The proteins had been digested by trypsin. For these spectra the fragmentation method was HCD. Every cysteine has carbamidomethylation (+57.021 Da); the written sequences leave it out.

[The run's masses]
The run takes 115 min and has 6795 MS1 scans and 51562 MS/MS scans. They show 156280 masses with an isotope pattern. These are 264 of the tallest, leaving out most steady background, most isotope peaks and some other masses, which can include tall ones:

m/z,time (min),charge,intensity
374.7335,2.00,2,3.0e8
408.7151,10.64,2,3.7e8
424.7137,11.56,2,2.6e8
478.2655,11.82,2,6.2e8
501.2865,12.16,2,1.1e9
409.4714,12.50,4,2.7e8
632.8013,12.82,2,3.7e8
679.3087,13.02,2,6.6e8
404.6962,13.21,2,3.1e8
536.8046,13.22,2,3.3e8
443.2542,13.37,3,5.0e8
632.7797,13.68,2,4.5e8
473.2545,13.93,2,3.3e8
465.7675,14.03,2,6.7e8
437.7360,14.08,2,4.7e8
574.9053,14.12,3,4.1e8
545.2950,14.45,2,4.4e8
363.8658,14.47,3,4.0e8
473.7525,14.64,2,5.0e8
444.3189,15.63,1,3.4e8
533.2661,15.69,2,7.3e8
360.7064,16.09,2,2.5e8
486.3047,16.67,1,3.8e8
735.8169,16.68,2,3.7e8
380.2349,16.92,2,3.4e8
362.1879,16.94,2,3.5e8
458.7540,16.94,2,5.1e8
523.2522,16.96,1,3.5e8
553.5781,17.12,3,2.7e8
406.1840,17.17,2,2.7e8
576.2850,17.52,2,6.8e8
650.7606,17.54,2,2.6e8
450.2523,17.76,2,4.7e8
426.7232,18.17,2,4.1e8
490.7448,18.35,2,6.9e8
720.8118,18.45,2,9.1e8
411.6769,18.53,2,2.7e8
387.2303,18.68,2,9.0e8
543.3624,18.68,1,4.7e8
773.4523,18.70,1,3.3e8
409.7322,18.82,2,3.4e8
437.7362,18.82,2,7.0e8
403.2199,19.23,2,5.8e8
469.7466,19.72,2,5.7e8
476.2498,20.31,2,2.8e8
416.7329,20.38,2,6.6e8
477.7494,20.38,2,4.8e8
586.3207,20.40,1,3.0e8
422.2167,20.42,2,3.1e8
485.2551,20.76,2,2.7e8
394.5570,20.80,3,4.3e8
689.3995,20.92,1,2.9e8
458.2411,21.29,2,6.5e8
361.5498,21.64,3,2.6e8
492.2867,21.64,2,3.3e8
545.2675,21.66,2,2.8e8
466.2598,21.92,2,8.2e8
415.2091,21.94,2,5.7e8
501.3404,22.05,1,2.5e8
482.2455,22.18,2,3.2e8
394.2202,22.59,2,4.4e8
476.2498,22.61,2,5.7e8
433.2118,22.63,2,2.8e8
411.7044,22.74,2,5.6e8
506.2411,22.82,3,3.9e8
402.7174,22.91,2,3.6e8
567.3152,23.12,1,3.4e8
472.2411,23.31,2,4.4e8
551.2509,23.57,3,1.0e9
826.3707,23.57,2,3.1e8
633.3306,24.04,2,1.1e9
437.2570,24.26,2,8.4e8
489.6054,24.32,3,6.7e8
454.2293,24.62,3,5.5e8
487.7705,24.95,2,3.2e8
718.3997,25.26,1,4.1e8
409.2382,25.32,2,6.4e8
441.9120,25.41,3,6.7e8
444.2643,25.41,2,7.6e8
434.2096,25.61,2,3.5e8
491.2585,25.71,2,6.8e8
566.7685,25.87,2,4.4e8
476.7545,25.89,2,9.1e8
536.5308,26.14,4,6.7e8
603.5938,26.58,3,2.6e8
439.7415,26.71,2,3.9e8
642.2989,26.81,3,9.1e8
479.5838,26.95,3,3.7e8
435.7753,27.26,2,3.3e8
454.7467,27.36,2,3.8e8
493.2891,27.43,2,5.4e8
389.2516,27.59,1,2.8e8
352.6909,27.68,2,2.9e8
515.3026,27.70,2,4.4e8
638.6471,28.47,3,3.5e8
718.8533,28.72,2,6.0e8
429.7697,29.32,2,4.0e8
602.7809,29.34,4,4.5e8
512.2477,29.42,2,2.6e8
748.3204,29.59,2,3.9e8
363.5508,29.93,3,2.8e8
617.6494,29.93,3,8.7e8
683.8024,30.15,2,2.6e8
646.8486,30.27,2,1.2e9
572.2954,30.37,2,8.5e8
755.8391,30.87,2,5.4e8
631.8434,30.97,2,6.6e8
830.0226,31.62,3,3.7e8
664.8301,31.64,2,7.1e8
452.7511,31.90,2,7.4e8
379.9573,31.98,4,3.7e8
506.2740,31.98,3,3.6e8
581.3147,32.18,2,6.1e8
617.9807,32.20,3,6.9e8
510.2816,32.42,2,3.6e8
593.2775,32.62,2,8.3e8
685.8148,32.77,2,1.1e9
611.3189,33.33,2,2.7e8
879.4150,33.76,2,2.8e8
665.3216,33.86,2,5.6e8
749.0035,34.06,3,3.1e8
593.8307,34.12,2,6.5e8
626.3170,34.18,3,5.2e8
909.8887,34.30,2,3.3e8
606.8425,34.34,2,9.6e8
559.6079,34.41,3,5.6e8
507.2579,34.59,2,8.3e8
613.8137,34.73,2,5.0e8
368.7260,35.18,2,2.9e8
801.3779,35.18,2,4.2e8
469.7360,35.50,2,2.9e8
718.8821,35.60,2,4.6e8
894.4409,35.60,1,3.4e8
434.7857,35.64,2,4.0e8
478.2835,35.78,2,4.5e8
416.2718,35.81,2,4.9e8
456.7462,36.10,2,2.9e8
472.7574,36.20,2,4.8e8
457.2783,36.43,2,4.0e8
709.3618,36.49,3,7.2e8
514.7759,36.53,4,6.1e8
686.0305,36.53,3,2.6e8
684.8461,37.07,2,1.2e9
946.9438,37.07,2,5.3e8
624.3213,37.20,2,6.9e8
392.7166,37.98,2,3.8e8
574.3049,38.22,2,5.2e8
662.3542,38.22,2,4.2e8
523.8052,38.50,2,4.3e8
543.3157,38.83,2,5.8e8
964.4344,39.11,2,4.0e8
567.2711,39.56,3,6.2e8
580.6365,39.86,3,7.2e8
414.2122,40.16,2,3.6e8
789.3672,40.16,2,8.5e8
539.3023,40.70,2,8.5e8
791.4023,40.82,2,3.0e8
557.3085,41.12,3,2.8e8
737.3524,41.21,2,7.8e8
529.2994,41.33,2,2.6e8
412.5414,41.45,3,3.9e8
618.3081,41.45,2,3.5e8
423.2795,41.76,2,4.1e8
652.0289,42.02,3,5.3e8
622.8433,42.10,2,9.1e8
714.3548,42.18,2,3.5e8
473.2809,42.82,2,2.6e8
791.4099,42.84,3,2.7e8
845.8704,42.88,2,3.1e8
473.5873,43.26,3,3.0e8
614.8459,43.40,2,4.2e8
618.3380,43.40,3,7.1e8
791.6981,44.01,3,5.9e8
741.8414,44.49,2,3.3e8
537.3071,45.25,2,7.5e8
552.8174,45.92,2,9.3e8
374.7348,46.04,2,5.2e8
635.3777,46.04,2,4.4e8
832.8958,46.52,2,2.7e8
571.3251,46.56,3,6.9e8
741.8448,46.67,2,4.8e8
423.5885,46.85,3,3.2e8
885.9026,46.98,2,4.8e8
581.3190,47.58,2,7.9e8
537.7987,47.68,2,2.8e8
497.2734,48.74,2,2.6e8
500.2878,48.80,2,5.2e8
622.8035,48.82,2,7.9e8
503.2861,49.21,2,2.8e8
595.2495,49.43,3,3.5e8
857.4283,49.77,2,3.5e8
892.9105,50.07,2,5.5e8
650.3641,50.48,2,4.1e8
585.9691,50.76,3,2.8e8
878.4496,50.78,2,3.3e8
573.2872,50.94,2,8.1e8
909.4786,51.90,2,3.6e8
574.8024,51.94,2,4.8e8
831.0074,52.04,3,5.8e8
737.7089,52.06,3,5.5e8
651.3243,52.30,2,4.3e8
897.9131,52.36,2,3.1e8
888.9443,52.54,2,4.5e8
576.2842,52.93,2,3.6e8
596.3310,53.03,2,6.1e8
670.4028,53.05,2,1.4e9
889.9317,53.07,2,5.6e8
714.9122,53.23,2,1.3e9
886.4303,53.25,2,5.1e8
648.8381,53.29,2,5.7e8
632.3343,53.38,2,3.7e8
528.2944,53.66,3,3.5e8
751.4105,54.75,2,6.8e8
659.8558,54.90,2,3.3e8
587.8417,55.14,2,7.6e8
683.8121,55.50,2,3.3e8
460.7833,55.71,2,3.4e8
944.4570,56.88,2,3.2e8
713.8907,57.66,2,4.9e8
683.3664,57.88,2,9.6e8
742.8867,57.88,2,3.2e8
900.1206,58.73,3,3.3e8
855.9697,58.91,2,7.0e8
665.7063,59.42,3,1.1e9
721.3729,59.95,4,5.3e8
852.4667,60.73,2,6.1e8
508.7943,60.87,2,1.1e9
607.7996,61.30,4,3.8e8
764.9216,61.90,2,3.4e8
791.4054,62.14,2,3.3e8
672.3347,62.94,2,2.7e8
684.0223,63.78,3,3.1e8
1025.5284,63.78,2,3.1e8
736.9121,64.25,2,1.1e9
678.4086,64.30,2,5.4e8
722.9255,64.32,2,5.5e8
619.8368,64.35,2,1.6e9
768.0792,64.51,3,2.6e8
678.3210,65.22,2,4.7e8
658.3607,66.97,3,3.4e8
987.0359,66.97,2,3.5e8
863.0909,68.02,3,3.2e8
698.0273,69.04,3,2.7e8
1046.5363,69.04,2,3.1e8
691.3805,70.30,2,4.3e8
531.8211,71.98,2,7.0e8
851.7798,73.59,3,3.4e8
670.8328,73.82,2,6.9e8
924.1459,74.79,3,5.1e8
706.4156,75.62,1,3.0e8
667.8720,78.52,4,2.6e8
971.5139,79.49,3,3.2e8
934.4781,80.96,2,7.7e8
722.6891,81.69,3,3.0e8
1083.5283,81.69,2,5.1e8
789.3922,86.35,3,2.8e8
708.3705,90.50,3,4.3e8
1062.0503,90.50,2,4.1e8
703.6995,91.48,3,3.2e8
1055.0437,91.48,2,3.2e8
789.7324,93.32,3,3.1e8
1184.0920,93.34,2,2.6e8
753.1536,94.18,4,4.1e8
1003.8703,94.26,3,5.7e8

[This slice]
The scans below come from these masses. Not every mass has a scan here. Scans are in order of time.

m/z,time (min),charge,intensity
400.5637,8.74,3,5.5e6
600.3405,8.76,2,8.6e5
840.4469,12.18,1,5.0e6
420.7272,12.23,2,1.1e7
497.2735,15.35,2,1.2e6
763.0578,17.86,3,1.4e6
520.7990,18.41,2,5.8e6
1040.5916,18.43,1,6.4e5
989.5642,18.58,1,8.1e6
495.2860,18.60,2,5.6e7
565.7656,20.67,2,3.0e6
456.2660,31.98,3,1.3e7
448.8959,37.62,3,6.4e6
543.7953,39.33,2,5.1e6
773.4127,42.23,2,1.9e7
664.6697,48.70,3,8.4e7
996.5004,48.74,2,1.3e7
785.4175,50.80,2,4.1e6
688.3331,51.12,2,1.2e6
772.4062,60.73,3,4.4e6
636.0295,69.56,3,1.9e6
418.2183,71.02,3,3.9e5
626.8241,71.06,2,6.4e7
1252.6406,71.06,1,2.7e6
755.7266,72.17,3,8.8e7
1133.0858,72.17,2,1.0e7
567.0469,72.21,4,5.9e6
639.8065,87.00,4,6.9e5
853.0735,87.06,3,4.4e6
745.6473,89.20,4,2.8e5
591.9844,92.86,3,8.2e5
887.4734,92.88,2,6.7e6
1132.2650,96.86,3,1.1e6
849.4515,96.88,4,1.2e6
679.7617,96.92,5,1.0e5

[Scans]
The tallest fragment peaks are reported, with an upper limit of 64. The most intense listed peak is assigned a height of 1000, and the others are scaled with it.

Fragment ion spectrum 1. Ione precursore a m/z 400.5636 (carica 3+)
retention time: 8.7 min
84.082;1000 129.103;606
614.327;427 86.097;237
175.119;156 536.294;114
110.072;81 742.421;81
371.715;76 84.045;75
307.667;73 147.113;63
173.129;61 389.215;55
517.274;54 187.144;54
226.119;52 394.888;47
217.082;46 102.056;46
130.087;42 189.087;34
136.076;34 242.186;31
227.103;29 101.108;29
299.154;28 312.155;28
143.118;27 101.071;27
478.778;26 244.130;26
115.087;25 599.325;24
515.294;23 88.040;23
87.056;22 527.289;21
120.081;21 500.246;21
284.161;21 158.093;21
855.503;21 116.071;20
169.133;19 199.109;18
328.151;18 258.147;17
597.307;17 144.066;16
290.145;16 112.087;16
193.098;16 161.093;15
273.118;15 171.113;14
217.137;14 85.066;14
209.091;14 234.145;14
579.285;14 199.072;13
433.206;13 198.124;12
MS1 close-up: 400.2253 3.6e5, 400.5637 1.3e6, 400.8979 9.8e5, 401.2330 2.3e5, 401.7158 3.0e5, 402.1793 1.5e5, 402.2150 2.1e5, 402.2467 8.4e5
Interpreted peaks: 84.045 = imm Q-NH3; 84.082 = imm K-NH3; 86.097 = imm L/I; 88.040 = imm D; 101.071 = imm Q; 101.108 = a1; 112.087 = imm R-NH3; 158.093 = y1-NH3; 175.119 = y1; 226.119 = b2-H2O; 227.103 = b2-NH3; 244.130 = b2; 273.118 = y2-NH3; 290.145 = y2; 299.154 = y5-NH3^2+; 307.667 = y5^2+; 328.151 = b3-NH3; 371.715 = y6^2+; 389.215 = y3; 394.888 = precursor-NH3^3+; 478.778 = y8^2+; 500.246 = y4-NH3; 517.274 = y4; 527.289 = y9-H2O^2+; 536.294 = y9^2+; 614.327 = y5; 742.421 = y6; 855.503 = y7
Ranking:
  KDTIKPQVDR 0.99

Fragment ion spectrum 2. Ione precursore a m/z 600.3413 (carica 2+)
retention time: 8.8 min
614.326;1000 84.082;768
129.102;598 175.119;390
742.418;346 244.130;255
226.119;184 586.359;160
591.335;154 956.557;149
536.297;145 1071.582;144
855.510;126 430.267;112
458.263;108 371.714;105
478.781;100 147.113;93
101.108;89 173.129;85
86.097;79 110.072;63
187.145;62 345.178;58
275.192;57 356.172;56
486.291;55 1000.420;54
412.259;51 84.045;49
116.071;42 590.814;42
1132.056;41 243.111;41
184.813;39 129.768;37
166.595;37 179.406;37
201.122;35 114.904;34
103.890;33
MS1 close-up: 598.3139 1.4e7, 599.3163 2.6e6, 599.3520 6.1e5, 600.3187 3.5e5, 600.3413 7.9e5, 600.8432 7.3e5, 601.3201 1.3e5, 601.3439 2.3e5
The same neutral mass as scan 1, at another charge and at about the same time. The peaks in common include that scan's b2, y1, y5, y6, y6^2+, y7, y8^2+ and y9^2+.
Interpreted peaks: 84.045 = imm Q-NH3; 84.082 = imm K-NH3; 86.097 = imm L/I; 101.108 = a1; 175.119 = y1; 226.119 = b2-H2O; 244.130 = b2; 345.178 = b3; 371.714 = y6^2+; 430.267 = a4; 458.263 = b4; 478.781 = y8^2+; 536.297 = y9^2+; 586.359 = b5; 591.335 = precursor-H2O^2+; 614.326 = y5; 742.418 = y6; 855.510 = y7; 956.557 = y8; 1071.582 = y9
Ranking:
  KDTIKPQVDR 0.99

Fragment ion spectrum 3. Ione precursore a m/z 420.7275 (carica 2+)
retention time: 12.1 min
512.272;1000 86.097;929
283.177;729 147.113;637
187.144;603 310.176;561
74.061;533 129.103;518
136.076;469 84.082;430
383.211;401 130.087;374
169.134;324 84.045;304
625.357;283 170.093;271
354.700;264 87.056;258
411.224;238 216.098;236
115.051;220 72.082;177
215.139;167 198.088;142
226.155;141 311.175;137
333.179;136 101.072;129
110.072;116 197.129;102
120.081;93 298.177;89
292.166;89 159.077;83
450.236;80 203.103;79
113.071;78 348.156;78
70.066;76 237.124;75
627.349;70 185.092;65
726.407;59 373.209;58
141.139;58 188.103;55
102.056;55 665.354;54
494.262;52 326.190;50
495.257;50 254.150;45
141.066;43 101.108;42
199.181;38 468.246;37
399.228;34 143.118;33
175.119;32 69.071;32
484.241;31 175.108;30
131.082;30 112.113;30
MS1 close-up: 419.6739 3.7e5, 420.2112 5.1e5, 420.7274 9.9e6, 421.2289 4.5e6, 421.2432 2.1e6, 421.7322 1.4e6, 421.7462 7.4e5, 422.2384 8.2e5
Interpreted peaks: 74.061 = imm T; 84.082 = imm K-NH3; 86.097 = imm L/I; 87.056 = a2; 101.108 = imm K; 115.051 = b2; 129.103 = y1-H2O; 130.087 = y1-NH3; 131.082 = int. GT-CO; 136.076 = imm Y; 141.066 = int. GT-H2O; 147.113 = y1; 159.077 = int. GT; 175.108 = int. TT-CO; 185.092 = int. TT-H2O; 187.144 = int. TI-CO; 188.103 = a3; 197.129 = int. TI-H2O; 198.088 = b3-H2O; 203.103 = int. TT; 215.139 = int. TI; 216.098 = b3; 292.166 = y2-H2O; 310.176 = y2; 311.175 = b4-H2O; 354.700 = y6-H2O^2+; 373.209 = int. GTIT; 383.211 = y7-H2O^2+; 411.224 = y3; 494.262 = y4-H2O; 512.272 = y4; 625.357 = y5; 726.407 = y6
Ranking:
  GGTITTYK 0.99

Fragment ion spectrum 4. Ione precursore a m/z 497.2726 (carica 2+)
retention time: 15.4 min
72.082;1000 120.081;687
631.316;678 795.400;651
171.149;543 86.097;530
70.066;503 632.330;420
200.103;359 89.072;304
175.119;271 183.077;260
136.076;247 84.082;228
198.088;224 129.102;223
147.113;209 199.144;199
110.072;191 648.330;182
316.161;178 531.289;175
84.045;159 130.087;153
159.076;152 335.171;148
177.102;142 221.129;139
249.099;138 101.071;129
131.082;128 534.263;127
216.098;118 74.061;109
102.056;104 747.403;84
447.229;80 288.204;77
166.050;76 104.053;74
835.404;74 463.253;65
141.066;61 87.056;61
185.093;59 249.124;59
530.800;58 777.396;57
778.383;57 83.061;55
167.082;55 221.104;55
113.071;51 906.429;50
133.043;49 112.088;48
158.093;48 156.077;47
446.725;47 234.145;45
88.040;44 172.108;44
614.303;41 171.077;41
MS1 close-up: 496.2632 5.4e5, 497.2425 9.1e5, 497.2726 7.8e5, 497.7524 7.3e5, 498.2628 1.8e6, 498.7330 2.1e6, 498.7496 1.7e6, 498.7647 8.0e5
Interpreted peaks: 72.082 = imm V; 74.061 = imm T; 84.045 = imm Q-NH3; 84.082 = imm K-NH3; 101.071 = imm Q; 120.081 = imm F; 129.102 = y1-H2O; 130.087 = y1-NH3; 147.113 = y1; 171.149 = a2; 199.144 = b2; 234.145 = y2; 463.253 = y4; 531.289 = b5; 648.330 = y6; 777.396 = y7-H2O; 795.400 = y7
Ranking:
  VVFGQTQSK 0.99
Further peaks fit a co-eluting peptide: ASGFPSTNGR (2+), giving 159.076 = b2; 175.119 = y1; 216.098 = b3; 447.229 = y4; 534.263 = y5; 631.316 = y6; 778.383 = y7; 835.404 = y8

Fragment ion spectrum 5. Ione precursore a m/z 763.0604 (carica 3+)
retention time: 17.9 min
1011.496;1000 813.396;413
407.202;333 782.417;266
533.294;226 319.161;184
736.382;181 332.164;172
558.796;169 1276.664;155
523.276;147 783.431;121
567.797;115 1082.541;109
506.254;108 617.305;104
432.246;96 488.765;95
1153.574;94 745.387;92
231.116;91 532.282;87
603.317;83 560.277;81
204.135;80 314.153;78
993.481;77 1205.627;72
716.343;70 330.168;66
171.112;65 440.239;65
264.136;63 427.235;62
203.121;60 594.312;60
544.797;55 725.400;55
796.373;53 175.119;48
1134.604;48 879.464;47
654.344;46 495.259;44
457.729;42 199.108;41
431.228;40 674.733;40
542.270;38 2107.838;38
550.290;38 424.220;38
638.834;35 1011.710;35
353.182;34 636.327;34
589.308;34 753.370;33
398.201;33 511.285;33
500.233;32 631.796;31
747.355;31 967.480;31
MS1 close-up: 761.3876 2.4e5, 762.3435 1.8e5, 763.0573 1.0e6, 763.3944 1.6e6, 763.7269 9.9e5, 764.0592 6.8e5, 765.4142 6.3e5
Interpreted peaks: 171.112 = int. LG; 175.119 = y1; 199.108 = int. PT; 330.168 = y5^2+; 353.182 = int. PPSA; 407.202 = y7^2+; 424.220 = int. PPSAA; 431.228 = b11-H2O^2+; 440.239 = b11^2+; 457.729 = y8^2+; 488.765 = b12^2+; 495.259 = int. PPSAAA; 506.254 = y9^2+; 523.276 = b13-H2O^2+; 532.282 = b13^2+; 558.796 = b14-H2O^2+; 567.797 = b14^2+; 594.312 = b15-H2O^2+; 603.317 = b15^2+; 638.834 = b16^2+; 716.343 = y6; 725.400 = b9; 753.370 = y15^2+; 782.417 = b10; 796.373 = y7-NH3; 813.396 = y7; 879.464 = b11; 993.481 = y9-H2O; 1011.496 = y9; 1082.541 = y10; 1134.604 = b14; 1153.574 = y11; 1205.627 = b15; 1276.664 = b16
Ranking:
  KPLGGGGSAGPPSAAAPTPGNQNQR 0.99

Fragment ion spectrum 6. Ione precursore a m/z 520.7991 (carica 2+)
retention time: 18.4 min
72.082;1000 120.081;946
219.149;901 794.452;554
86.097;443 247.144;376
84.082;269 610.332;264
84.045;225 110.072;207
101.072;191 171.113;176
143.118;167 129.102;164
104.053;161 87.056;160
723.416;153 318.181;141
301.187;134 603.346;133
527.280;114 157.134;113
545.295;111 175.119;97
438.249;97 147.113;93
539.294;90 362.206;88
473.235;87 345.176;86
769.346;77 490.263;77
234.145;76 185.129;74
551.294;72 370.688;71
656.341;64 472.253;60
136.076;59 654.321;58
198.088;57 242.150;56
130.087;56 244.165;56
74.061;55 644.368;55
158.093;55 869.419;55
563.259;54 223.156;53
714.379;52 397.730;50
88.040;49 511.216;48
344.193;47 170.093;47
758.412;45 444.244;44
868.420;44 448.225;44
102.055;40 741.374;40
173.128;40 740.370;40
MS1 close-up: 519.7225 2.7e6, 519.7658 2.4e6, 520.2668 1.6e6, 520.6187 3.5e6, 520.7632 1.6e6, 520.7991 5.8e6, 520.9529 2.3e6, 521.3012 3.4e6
Interpreted peaks: 72.082 = imm V; 74.061 = imm T; 84.082 = imm K-NH3; 86.097 = imm L/I; 110.072 = imm H; 120.081 = imm F; 129.102 = y1-H2O; 130.087 = y1-NH3; 143.118 = int. VA-CO; 147.113 = y1; 157.134 = int. AI-CO; 171.113 = int. VA; 185.129 = int. AI; 219.149 = a2; 244.165 = y2; 247.144 = b2; 301.187 = y3; 318.181 = b3; 397.730 = y8^2+; 438.249 = y4; 539.294 = y5; 603.346 = b6; 610.332 = y6; 723.416 = y7; 794.452 = y8
Ranking:
  FVAIATHGPK 0.99
Further peaks fit a co-eluting peptide: KSEVTVNAQLQQSK (3+), giving 234.145 = y2; 345.176 = b3; 362.206 = y3; 444.244 = b4; 490.263 = y4; 545.295 = b5

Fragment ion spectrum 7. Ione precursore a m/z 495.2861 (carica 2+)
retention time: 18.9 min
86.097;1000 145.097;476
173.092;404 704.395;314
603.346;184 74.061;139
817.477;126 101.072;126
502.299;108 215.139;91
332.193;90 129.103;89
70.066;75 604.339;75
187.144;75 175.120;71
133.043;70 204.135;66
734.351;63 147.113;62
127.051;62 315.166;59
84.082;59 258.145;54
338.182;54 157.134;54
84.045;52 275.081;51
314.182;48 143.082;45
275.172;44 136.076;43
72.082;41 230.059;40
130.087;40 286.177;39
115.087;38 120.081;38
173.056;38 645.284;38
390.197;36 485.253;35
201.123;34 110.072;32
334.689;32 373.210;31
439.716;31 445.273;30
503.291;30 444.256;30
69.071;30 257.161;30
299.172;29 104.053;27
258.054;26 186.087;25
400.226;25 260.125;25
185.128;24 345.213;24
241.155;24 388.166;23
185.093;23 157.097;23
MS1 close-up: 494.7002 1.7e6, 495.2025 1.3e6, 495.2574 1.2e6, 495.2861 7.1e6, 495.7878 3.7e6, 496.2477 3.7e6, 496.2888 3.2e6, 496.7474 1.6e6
Interpreted peaks: 74.061 = a1; 84.045 = imm Q-NH3; 84.082 = imm K-NH3; 86.097 = imm L/I; 101.072 = imm Q; 129.103 = y1-H2O; 130.087 = y1-NH3; 145.097 = a2; 147.113 = y1; 157.134 = int. AI-CO; 173.092 = b2; 185.128 = int. AI; 186.087 = int. QG; 187.144 = int. IT-CO; 204.135 = y2; 215.139 = int. IT; 260.125 = int. TTG; 286.177 = b3; 299.172 = int. GLQ; 314.182 = y3-H2O; 315.166 = y3-NH3; 332.193 = y3; 373.210 = int. ITTG; 445.273 = y4; 502.299 = y5; 603.346 = y6; 704.395 = y7; 817.477 = y8
Ranking:
  TAITTGLQGK 0.99

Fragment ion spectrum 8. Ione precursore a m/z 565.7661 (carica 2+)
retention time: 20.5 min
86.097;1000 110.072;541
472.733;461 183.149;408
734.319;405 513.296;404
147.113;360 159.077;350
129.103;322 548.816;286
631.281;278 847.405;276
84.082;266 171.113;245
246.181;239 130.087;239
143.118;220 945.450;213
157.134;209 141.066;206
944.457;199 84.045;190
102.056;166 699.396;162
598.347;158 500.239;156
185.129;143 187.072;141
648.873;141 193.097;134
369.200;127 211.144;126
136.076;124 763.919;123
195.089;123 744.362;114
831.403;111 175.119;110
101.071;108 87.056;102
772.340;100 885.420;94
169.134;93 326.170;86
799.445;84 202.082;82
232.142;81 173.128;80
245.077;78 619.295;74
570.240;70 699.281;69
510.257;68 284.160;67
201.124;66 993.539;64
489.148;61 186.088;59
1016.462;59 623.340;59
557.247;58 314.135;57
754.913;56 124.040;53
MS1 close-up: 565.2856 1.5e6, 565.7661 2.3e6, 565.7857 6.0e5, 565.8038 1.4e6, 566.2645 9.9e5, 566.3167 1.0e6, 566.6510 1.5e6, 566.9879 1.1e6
Interpreted peaks: 84.045 = imm E-H2O; 84.082 = imm K-NH3; 86.097 = imm L/I; 102.056 = imm E; 129.103 = y1-H2O; 130.087 = y1-NH3; 147.113 = y1; 159.077 = a2; 187.072 = b2; 246.181 = y2; 326.170 = int. PLD; 472.733 = y8^2+; 489.148 = int. DEDE; 557.247 = precursor-NH3^2+; 570.240 = int. PLDED; 619.295 = y5; 699.281 = int. PLDEDE; 734.319 = y6; 847.405 = y7; 944.457 = y8
Ranking:
  GEPLDEDEVK 0.99
Further peaks fit a co-eluting peptide: LANSLMMHGR (2+), giving 175.119 = y1; 185.129 = b2; 232.142 = y2; 369.200 = y3; 500.239 = y4; 631.281 = y5; 744.362 = y6; 831.403 = y7

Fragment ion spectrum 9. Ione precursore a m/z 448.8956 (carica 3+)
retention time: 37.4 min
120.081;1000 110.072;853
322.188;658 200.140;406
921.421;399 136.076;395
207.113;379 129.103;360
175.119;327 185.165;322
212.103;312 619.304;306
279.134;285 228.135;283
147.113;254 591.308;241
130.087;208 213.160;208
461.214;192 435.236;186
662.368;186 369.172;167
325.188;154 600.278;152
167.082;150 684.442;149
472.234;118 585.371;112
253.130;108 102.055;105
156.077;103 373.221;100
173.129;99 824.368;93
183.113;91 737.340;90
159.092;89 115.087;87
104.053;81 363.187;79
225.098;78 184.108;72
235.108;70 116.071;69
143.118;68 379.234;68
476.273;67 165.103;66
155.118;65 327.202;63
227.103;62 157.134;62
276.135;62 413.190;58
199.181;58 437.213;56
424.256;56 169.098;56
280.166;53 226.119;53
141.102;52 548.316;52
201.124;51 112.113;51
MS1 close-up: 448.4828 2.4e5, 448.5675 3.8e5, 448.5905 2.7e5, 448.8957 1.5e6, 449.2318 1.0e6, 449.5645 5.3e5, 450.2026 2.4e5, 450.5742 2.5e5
Interpreted peaks: 110.072 = imm H; 120.081 = imm F; 136.076 = imm Y; 175.119 = y1; 184.108 = a2; 185.165 = int. LV-CO; 200.140 = int. NL-CO; 212.103 = b2; 213.160 = int. LV; 225.098 = int. SH; 228.135 = int. NL; 322.188 = y2; 325.188 = b3; 327.202 = int. NLV; 369.172 = y5^2+; 424.256 = b4; 437.213 = y3; 461.214 = y7^2+; 591.308 = b6-NH3; 600.278 = y4; 737.340 = y5; 824.368 = y6; 921.421 = y7
Ranking:
  PNLVPSHYDFR 0.99

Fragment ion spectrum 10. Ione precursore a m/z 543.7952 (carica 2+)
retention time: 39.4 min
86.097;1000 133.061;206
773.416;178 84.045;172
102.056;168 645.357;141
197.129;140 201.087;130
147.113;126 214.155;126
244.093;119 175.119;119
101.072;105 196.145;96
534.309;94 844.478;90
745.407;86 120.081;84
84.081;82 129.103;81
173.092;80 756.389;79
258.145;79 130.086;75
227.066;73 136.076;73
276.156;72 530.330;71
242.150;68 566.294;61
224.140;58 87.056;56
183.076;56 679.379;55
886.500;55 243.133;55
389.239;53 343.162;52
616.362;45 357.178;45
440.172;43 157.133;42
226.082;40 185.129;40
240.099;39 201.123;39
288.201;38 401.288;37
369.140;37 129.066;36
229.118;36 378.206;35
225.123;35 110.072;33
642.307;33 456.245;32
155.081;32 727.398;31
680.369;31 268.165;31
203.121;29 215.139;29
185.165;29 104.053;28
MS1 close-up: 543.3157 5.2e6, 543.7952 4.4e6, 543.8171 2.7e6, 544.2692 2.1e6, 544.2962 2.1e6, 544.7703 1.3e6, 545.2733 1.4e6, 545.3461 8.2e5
Interpreted peaks: 84.045 = imm E-H2O; 86.097 = imm L/I; 101.072 = imm Q; 102.056 = a1; 157.133 = int. AI-CO; 173.092 = a2; 175.119 = y1; 183.076 = b2-H2O; 185.129 = int. AI; 201.087 = b2; 214.155 = int. IQ-CO; 215.139 = int. EI-CO; 225.123 = int. EI-H2O; 242.150 = int. IQ; 243.133 = int. EI; 244.093 = int. QD; 288.201 = y2; 357.178 = int. IQD; 378.206 = y6-H2O^2+; 401.288 = y3; 530.330 = y4; 645.357 = y5; 756.389 = y6-NH3; 773.416 = y6; 886.500 = y7
Ranking:
  EAIQDEILR 0.99

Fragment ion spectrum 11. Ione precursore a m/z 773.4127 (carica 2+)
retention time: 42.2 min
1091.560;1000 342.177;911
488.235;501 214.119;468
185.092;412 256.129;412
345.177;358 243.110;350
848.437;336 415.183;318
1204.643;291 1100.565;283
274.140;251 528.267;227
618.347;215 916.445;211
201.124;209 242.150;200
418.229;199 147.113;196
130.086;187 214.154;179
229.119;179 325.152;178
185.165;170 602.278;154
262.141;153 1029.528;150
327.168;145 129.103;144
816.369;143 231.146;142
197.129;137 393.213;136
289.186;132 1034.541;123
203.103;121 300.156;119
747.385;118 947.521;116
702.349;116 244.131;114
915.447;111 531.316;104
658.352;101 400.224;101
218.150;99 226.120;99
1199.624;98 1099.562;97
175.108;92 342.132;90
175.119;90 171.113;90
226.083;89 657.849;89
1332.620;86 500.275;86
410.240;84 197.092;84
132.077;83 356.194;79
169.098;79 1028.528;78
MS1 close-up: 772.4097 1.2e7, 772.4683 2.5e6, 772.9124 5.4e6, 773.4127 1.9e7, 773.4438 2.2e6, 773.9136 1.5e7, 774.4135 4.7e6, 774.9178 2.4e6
Interpreted peaks: 129.103 = y1-H2O; 130.086 = y1-NH3; 147.113 = y1; 171.113 = int. IG; 197.092 = b2-NH3; 201.124 = y2-NH3; 214.119 = b2; 214.154 = int. QI-CO; 218.150 = y2; 226.120 = int. GSV-H2O; 242.150 = int. QI; 243.110 = int. NQ; 244.131 = int. GSV; 289.186 = y3; 325.152 = b3-NH3; 342.177 = b3; 356.194 = int. NQI; 400.224 = y4-H2O; 418.229 = y4; 531.316 = y5; 618.347 = y6; 657.849 = y13-H2O^2+; 658.352 = y13-H2O^2+ 13C; 747.385 = y7; 848.437 = y8; 1034.541 = y10; 1091.560 = y11; 1204.643 = y12
Ranking:
  VNQIGSVTESIEAAK 0.99
Further peaks fit a co-eluting peptide: TTAAVALVDVNPEDK (2+), giving 203.103 = b2; 262.141 = y2; 274.140 = b3; 345.177 = b4; 488.235 = y4; 602.278 = y5; 816.369 = y7; 915.447 = y8; 1028.528 = y9; 1099.562 = y10

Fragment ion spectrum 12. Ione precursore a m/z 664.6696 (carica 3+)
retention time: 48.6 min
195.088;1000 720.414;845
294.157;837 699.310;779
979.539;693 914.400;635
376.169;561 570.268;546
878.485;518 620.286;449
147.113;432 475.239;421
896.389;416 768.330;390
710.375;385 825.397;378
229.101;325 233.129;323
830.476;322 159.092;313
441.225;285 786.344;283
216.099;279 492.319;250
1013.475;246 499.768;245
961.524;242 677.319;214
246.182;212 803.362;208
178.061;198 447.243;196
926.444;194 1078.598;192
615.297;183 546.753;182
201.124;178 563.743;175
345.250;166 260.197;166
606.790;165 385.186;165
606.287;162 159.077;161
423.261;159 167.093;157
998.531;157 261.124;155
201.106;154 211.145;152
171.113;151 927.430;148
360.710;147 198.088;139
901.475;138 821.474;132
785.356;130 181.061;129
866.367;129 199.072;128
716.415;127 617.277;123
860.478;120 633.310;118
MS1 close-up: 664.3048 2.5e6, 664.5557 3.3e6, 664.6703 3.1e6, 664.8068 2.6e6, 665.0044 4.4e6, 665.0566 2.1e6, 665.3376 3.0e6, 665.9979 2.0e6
Interpreted peaks: 147.113 = y1; 159.077 = int. TG; 167.093 = a2; 195.088 = b2; 198.088 = int. SQ-H2O; 201.106 = int. PM-CO; 201.124 = int. VT; 216.099 = int. SQ; 229.101 = int. PM; 246.182 = y2; 294.157 = b3; 345.250 = y3; 360.710 = y6^2+; 376.169 = int. PMF; 441.225 = b4; 475.239 = int. PMFV; 492.319 = y4; 570.268 = b5; 699.310 = b6; 720.414 = y6; 768.330 = b7-H2O; 786.344 = b7; 860.478 = y8-H2O; 878.485 = y8; 896.389 = b8-H2O; 914.400 = b8; 961.524 = y9-H2O; 979.539 = y9; 1013.475 = b9; 1078.598 = y10
Ranking:
  GHVFEESQVTGTPMFVVK 0.99
Further peaks fit a co-eluting peptide: IPYPHDHTMFLECSTDGTEYIK (4+), giving 211.145 = b2; 260.197 = y2; 423.261 = y3; 710.375 = y6; 825.397 = y7; 926.444 = y8

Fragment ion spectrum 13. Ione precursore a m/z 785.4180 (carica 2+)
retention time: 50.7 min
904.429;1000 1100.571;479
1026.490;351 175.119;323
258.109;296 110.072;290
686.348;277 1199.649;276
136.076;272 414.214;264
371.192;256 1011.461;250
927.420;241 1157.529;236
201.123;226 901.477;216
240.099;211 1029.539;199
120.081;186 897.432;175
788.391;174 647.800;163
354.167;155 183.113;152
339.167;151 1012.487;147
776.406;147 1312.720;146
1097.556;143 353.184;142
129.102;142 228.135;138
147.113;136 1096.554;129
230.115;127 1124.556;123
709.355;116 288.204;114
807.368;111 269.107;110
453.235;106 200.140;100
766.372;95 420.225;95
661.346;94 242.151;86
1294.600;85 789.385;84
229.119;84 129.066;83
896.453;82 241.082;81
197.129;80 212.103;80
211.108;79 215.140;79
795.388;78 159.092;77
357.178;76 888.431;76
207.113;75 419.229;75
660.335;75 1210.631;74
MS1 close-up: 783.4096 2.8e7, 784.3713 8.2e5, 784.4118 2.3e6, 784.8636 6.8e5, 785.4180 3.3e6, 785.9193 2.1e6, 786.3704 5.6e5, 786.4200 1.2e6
Interpreted peaks: 175.119 = y1; 230.115 = a2; 240.099 = b2-H2O; 241.082 = b2-NH3; 258.109 = b2; 288.204 = y2; 353.184 = b3-H2O; 354.167 = b3-NH3; 371.192 = b3; 453.235 = b4-NH3; 660.335 = y5; 776.406 = precursor-H2O^2+; 788.391 = y6; 901.477 = y7; 1029.539 = y8; 1100.571 = y9; 1199.649 = y10; 1312.720 = y11
Ranking:
  QEIVAQLQNEEIR 0.99

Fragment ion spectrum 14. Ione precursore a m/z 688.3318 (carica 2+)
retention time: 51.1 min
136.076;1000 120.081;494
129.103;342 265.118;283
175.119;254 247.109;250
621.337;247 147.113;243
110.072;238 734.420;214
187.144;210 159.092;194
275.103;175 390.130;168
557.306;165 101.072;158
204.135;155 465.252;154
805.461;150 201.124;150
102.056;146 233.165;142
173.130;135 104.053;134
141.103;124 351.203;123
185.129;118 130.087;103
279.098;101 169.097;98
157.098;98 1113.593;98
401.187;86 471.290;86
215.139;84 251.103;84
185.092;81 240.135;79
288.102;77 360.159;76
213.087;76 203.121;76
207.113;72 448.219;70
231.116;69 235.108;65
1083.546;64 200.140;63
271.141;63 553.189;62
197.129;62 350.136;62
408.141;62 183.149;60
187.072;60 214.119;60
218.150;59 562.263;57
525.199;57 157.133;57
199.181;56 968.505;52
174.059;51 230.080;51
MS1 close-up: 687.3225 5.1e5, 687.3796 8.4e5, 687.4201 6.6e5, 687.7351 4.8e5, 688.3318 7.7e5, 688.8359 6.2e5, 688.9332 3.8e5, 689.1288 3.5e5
Interpreted peaks: 102.056 = a1; 120.081 = imm F; 129.103 = y1-H2O; 130.087 = y1-NH3; 136.076 = imm Y; 147.113 = y1; 157.098 = int. GV; 157.133 = int. AL-CO; 185.129 = int. AL; 204.135 = y2; 207.113 = int. YA-CO; 214.119 = int. VN; 235.108 = int. YA; 251.103 = int. YD-CO; 265.118 = a2; 271.141 = int. GVN; 275.103 = b2-H2O; 279.098 = int. YD; 350.136 = int. DYA; 351.203 = y3; 390.130 = b3-H2O; 408.141 = b3; 448.219 = y4-NH3; 465.252 = y4; 553.189 = b4-H2O; 621.337 = y6; 734.420 = y7; 805.461 = y8; 1083.546 = y10
Ranking:
  EYDYALGVNFGK 0.99

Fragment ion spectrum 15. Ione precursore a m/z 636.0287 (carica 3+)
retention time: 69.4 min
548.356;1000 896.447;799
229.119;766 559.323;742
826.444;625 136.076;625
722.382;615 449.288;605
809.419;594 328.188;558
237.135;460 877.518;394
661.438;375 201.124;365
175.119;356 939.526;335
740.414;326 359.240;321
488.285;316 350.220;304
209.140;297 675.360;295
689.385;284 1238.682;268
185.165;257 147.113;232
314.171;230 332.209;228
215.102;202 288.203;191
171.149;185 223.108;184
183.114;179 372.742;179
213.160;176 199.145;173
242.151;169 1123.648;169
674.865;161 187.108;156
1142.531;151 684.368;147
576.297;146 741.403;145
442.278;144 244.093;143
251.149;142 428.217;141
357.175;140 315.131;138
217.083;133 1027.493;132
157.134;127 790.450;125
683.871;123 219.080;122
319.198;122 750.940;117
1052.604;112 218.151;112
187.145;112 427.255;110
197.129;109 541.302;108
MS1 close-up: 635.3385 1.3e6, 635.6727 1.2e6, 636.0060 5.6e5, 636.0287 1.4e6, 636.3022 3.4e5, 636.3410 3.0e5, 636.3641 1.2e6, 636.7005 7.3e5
Interpreted peaks: 147.113 = y1; 201.124 = a2; 218.151 = y2; 229.119 = b2; 314.171 = int. DVV; 315.131 = int. QDA; 319.198 = y3; 328.188 = b3; 357.175 = int. IQD; 427.255 = b4; 428.217 = int. IQDA; 576.297 = y5; 674.865 = y12-H2O^2+; 675.360 = y12-NH3^2+; 683.871 = y12^2+; 684.368 = y12^2+ 13C; 689.385 = y6; 740.414 = y13^2+; 809.419 = y7-NH3; 826.444 = y7; 939.526 = y8; 1052.604 = y9; 1123.648 = y10; 1238.682 = y11
Ranking:
  IDVVIQDALIHLQETAK 0.99
Further peaks fit a co-eluting peptide: HVLVVLTDMSSYAEALR (3+), giving 175.119 = y1; 237.135 = b2; 288.203 = y2; 350.220 = b3; 359.240 = y3; 449.288 = b4; 488.285 = y4; 548.356 = b5; 559.323 = y5; 661.438 = b6; 722.382 = y6; 877.518 = b8; 896.447 = y8; 1027.493 = y9

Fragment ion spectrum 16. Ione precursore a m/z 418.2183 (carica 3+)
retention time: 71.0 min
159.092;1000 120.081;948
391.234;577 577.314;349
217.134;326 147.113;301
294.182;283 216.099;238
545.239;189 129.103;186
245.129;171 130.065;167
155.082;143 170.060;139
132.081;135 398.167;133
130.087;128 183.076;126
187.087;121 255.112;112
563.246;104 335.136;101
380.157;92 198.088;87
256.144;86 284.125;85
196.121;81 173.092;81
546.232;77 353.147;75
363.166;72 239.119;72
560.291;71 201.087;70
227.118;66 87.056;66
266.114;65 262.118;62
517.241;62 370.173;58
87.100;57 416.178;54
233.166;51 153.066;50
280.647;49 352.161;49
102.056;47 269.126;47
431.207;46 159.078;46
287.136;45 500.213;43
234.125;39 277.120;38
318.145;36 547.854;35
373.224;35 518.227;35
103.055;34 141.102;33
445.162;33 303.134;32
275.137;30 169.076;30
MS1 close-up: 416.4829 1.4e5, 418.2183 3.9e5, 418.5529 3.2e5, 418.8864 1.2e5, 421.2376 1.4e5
Interpreted peaks: 87.056 = imm N; 102.056 = a1; 120.081 = imm F; 129.103 = y1-H2O; 130.087 = y1-NH3; 147.113 = y1; 159.092 = imm W; 173.092 = a2; 183.076 = b2-H2O; 196.121 = y3^2+; 198.088 = int. TN-H2O; 201.087 = b2; 216.099 = int. TN; 217.134 = int. PF-CO; 234.125 = int. NF-CO; 245.129 = int. PF; 262.118 = int. NF; 269.126 = int. ATN-H2O; 280.647 = y4-NH3^2+; 284.125 = b3-H2O; 287.136 = int. ATN; 294.182 = y2; 363.166 = int. TNF; 373.224 = y3-H2O; 391.234 = y3; 398.167 = b4-H2O; 416.178 = b4; 431.207 = int. WPF; 545.239 = b5-H2O; 560.291 = y4-NH3; 563.246 = b5; 577.314 = y4
Ranking:
  EATNFLWPFK 0.99

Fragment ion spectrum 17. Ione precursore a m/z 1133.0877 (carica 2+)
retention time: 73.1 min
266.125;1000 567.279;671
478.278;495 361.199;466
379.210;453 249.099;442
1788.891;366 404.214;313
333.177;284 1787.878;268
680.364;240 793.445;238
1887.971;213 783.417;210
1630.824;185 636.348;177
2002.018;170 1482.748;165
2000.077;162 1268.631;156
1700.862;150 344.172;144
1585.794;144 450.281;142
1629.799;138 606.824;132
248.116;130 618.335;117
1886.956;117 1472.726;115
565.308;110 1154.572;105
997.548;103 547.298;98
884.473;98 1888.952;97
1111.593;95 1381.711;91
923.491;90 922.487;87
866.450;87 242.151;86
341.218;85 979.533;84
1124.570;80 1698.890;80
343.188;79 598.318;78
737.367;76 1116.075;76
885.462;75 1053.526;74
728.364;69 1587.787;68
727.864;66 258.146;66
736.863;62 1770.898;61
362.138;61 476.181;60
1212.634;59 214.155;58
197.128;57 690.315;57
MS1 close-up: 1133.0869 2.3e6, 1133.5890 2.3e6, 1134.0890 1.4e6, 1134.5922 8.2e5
Interpreted peaks: 214.155 = int. QL-CO; 242.151 = int. QL; 248.116 = b2-H2O; 249.099 = b2-NH3; 258.146 = y2-H2O; 266.125 = b2; 333.177 = y3; 341.218 = int. QLV; 361.199 = b3-H2O; 362.138 = int. TME; 379.210 = b3; 404.214 = y4; 450.281 = a4; 476.181 = int. NTME; 478.278 = b4; 547.298 = b5-H2O; 565.308 = b5; 567.279 = y5; 598.318 = b11-NH3^2+; 606.824 = b11^2+; 618.335 = b6-H2O; 636.348 = b6; 680.364 = y6; 727.864 = b13-H2O^2+; 728.364 = b13-H2O^2+ 13C; 736.863 = b13^2+; 737.367 = b13^2+ 13C; 783.417 = b7; 793.445 = y7; 866.450 = b8-H2O; 884.473 = b8; 922.487 = y8; 923.491 = y8 13C; 979.533 = b9-H2O; 997.548 = b9; 1053.526 = y9; 1111.593 = b10; 1124.570 = precursor-NH3^2+; 1154.572 = y10; 1212.634 = b11; 1268.631 = y11; 1381.711 = y12; 1472.726 = b13; 1482.748 = y13; 1585.794 = b14; 1629.799 = y14; 1698.890 = b15; 1700.862 = y15; 1787.878 = y16; 1788.891 = y16 13C; 1886.956 = y17; 1887.971 = y17 13C
Ranking:
  HQLVSAFTLNTMELIYAGEK 0.99

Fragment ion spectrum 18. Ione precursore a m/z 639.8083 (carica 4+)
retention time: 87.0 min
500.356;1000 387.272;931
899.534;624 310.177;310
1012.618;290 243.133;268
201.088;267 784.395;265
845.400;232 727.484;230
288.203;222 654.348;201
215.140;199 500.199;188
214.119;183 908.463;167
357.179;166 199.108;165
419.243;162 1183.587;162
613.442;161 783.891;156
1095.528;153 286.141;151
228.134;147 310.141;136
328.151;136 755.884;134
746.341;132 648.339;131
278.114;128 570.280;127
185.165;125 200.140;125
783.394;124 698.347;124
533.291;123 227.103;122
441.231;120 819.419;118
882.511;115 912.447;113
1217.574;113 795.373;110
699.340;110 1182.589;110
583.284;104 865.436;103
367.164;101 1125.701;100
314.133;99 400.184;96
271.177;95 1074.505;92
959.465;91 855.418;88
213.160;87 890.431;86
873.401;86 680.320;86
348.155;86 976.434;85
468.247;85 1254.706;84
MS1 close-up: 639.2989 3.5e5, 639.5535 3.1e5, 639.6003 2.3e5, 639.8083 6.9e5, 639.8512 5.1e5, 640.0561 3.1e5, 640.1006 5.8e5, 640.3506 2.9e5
Interpreted peaks: 201.088 = b2; 310.177 = y2; 348.155 = b3; 570.280 = y16^3+; 583.284 = y10-NH3^2+; 648.339 = y11^2+; 746.341 = y6; 783.891 = y14^2+; 784.395 = y14^2+ 13C; 819.419 = y15^2+; 845.400 = y7; 912.447 = y17^2+; 1095.528 = y9; 1182.589 = y10; 1183.587 = y10 13C
Ranking:
  AEFPESADAAGDVLSHLVSSFDYK selected as M+1 0.99

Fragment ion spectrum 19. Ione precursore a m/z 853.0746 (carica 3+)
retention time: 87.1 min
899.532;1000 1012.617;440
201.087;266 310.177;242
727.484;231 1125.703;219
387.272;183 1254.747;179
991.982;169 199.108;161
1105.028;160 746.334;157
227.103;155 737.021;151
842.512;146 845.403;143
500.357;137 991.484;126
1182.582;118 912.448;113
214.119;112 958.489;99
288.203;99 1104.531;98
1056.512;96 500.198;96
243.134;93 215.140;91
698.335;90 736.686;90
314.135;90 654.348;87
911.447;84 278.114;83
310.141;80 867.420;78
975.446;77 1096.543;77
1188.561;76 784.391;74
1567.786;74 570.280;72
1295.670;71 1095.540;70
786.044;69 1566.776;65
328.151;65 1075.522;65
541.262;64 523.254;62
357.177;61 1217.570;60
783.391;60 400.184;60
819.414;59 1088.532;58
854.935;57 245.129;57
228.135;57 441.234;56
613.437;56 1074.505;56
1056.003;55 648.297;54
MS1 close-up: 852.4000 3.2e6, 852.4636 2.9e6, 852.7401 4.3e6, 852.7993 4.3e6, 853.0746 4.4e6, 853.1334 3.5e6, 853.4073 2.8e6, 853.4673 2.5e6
Interpreted peaks: 201.087 = b2; 310.177 = y2; 314.135 = int. PES; 500.198 = int. PESAD; 736.686 = y21^3+; 737.021 = y21^3+ 13C; 746.334 = y6; 819.414 = y15^2+; 845.403 = y7; 854.935 = y16^2+; 912.448 = y17^2+; 958.489 = y8; 991.484 = y19^2+; 991.982 = y19^2+ 13C; 1056.003 = y20^2+; 1056.512 = y20^2+ 13C; 1095.540 = y9; 1096.543 = y9 13C; 1104.531 = y21^2+; 1105.028 = y21^2+ 13C; 1182.582 = y10; 1295.670 = y11; 1566.776 = y14; 1567.786 = y14 13C
Ranking:
  AEFPESADAAGDVLSHLVSSFDYK selected as M+2 0.99

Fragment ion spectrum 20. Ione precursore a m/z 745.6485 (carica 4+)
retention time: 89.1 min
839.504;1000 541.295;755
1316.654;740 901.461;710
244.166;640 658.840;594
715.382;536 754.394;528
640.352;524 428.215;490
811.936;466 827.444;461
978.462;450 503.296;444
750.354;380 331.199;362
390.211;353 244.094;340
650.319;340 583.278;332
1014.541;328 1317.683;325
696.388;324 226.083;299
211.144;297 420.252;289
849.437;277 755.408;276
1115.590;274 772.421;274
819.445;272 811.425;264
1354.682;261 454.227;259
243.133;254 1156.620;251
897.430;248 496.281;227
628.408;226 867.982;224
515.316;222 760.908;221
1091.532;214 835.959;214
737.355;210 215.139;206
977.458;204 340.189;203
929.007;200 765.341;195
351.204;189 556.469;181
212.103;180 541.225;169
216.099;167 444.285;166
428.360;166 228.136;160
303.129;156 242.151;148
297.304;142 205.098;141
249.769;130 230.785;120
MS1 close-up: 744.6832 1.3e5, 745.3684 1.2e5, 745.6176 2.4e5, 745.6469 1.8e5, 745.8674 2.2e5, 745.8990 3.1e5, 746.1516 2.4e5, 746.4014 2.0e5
Interpreted peaks: 303.129 = int. SNT; 340.189 = int. PIE; 390.211 = y3; 428.215 = b4; 454.227 = int. ENLP; 503.296 = y4; 541.295 = b5; 640.352 = y5; 650.319 = y11-NH3^2+; 658.840 = y11^2+; 715.382 = y12^2+; 737.355 = y6-NH3; 754.394 = y6; 827.444 = y14-NH3^2+; 835.959 = y14^2+; 901.461 = y7; 929.007 = y16^2+; 1014.541 = y8; 1115.590 = y9; 1316.654 = y11
Ranking:
  AIENLPIENESVQLISNTLFNHLTNR 0.99
Further peaks fit a co-eluting peptide: GMGFEFSDIEMLTEAASHSVPNIAISPK (4+), giving 244.166 = y2; 331.199 = y3; 444.285 = y4; 515.316 = y5; 839.504 = y8

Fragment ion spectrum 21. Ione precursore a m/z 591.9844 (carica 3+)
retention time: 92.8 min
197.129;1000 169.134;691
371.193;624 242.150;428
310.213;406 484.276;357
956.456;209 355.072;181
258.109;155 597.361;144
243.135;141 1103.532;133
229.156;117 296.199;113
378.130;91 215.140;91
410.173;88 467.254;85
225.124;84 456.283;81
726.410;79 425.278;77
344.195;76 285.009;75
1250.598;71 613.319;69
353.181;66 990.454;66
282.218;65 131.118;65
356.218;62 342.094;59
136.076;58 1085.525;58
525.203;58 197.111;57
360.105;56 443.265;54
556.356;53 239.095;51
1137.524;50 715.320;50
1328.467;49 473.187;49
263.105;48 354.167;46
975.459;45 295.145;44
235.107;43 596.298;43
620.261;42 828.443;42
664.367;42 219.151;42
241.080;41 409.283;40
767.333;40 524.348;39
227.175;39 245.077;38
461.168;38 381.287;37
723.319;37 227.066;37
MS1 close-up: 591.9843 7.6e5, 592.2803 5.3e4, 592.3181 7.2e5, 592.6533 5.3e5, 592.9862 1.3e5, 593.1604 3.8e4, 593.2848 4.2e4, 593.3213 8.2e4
Interpreted peaks: 225.124 = b2-NH3; 229.156 = y2; 242.150 = b2; 296.199 = int. VPV; 310.213 = y3-H2O; 342.094 = int. EDD-H2O; 353.181 = b3-H2O; 354.167 = b3-NH3; 356.218 = int. EIL; 360.105 = int. EDD; 371.193 = b3; 378.130 = int. DDF; 409.283 = int. VPVI; 410.173 = int. DFF; 425.278 = y4; 443.265 = int. FVPV; 456.283 = a4; 467.254 = b4-NH3; 473.187 = int. LEDD; 484.276 = b4; 524.348 = y5; 525.203 = int. DDFF; 597.361 = b5; 726.410 = b6; 956.456 = b8; 1085.525 = b9-H2O; 1103.532 = b9; 1250.598 = b10
Ranking:
  IQEILEDDFFVPVIP 0.99

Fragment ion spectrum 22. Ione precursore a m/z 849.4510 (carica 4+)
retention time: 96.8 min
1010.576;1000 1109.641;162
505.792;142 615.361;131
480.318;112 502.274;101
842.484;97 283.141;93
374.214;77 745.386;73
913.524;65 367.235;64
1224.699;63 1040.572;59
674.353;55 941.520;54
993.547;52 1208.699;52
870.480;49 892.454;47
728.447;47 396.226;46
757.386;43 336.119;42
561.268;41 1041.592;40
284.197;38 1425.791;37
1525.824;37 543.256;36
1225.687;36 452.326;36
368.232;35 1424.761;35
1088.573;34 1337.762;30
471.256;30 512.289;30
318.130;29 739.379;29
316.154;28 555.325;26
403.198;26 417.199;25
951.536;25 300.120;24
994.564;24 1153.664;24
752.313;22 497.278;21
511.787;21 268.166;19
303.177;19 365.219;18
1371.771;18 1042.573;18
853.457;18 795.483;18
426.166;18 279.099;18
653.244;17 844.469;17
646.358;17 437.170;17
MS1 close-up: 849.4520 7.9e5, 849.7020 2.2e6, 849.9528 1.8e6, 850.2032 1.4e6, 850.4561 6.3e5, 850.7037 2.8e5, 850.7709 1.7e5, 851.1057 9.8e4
Interpreted peaks: 268.166 = int. GIP; 279.099 = int. YD; 283.141 = int. PAN; 284.197 = b3; 300.120 = int. TSE-H2O; 303.177 = y2; 318.130 = int. TSE; 336.119 = int. YDG; 365.219 = int. PVPA; 367.235 = int. GIPV; 374.214 = y3; 396.226 = int. PANL; 403.198 = int. PAFS; 417.199 = int. TSEV; 426.166 = int. FYD; 437.170 = int. DGYT; 452.326 = a5; 480.318 = b5; 497.278 = y9-NH3^2+; 502.274 = y4; 505.792 = y9^2+; 512.289 = int. PVPAF; 555.325 = y10^2+; 561.268 = int. PAFSSA; 615.361 = y5; 728.447 = y6; 795.483 = b8; 842.484 = y7; 913.524 = y8; 951.536 = b10-H2O; 993.547 = y9-NH3; 1010.576 = y9; 1040.572 = b11; 1109.641 = y10; 1153.664 = b12; 1208.699 = y11; 1224.699 = b13; 1337.762 = y12; 1371.771 = b14; 1525.824 = y14
Ranking:
  LGIPVPAFSSALAFYDGYTSEVVPANLLQAQR 0.99

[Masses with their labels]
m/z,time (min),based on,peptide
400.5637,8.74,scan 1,KDTIKPQVDR
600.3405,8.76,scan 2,KDTIKPQVDR
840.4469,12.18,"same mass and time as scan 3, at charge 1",GGTITTYK
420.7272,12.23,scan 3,GGTITTYK
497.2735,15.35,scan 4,VVFGQTQSK
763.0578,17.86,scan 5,KPLGGGGSAGPPSAAAPTPGNQNQR
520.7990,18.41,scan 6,FVAIATHGPK
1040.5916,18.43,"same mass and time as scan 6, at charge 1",FVAIATHGPK
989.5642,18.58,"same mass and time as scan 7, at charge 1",TAITTGLQGK
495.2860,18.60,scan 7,TAITTGLQGK
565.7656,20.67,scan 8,GEPLDEDEVK
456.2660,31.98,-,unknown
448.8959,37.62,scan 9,PNLVPSHYDFR
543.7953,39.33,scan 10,EAIQDEILR
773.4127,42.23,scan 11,VNQIGSVTESIEAAK
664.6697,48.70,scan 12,GHVFEESQVTGTPMFVVK
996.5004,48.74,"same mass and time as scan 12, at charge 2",GHVFEESQVTGTPMFVVK
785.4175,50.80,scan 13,QEIVAQLQNEEIR
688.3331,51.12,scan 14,EYDYALGVNFGK
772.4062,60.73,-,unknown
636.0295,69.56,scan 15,IDVVIQDALIHLQETAK
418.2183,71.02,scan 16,EATNFLWPFK
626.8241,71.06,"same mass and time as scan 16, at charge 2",EATNFLWPFK
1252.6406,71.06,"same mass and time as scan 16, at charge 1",EATNFLWPFK
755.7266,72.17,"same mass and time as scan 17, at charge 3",HQLVSAFTLNTMELIYAGEK
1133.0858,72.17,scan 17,HQLVSAFTLNTMELIYAGEK
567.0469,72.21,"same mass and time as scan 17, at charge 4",HQLVSAFTLNTMELIYAGEK
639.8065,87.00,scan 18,AEFPESADAAGDVLSHLVSSFDYK selected as M+1
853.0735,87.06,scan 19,AEFPESADAAGDVLSHLVSSFDYK selected as M+2
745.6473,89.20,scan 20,AIENLPIENESVQLISNTLFNHLTNR
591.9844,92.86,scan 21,IQEILEDDFFVPVIP
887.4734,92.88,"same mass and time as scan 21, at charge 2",IQEILEDDFFVPVIP
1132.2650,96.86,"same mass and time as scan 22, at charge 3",LGIPVPAFSSALAFYDGYTSEVVPANLLQAQR
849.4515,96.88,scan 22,LGIPVPAFSSALAFYDGYTSEVVPANLLQAQR
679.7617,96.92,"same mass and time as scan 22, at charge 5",LGIPVPAFSSALAFYDGYTSEVVPANLLQAQR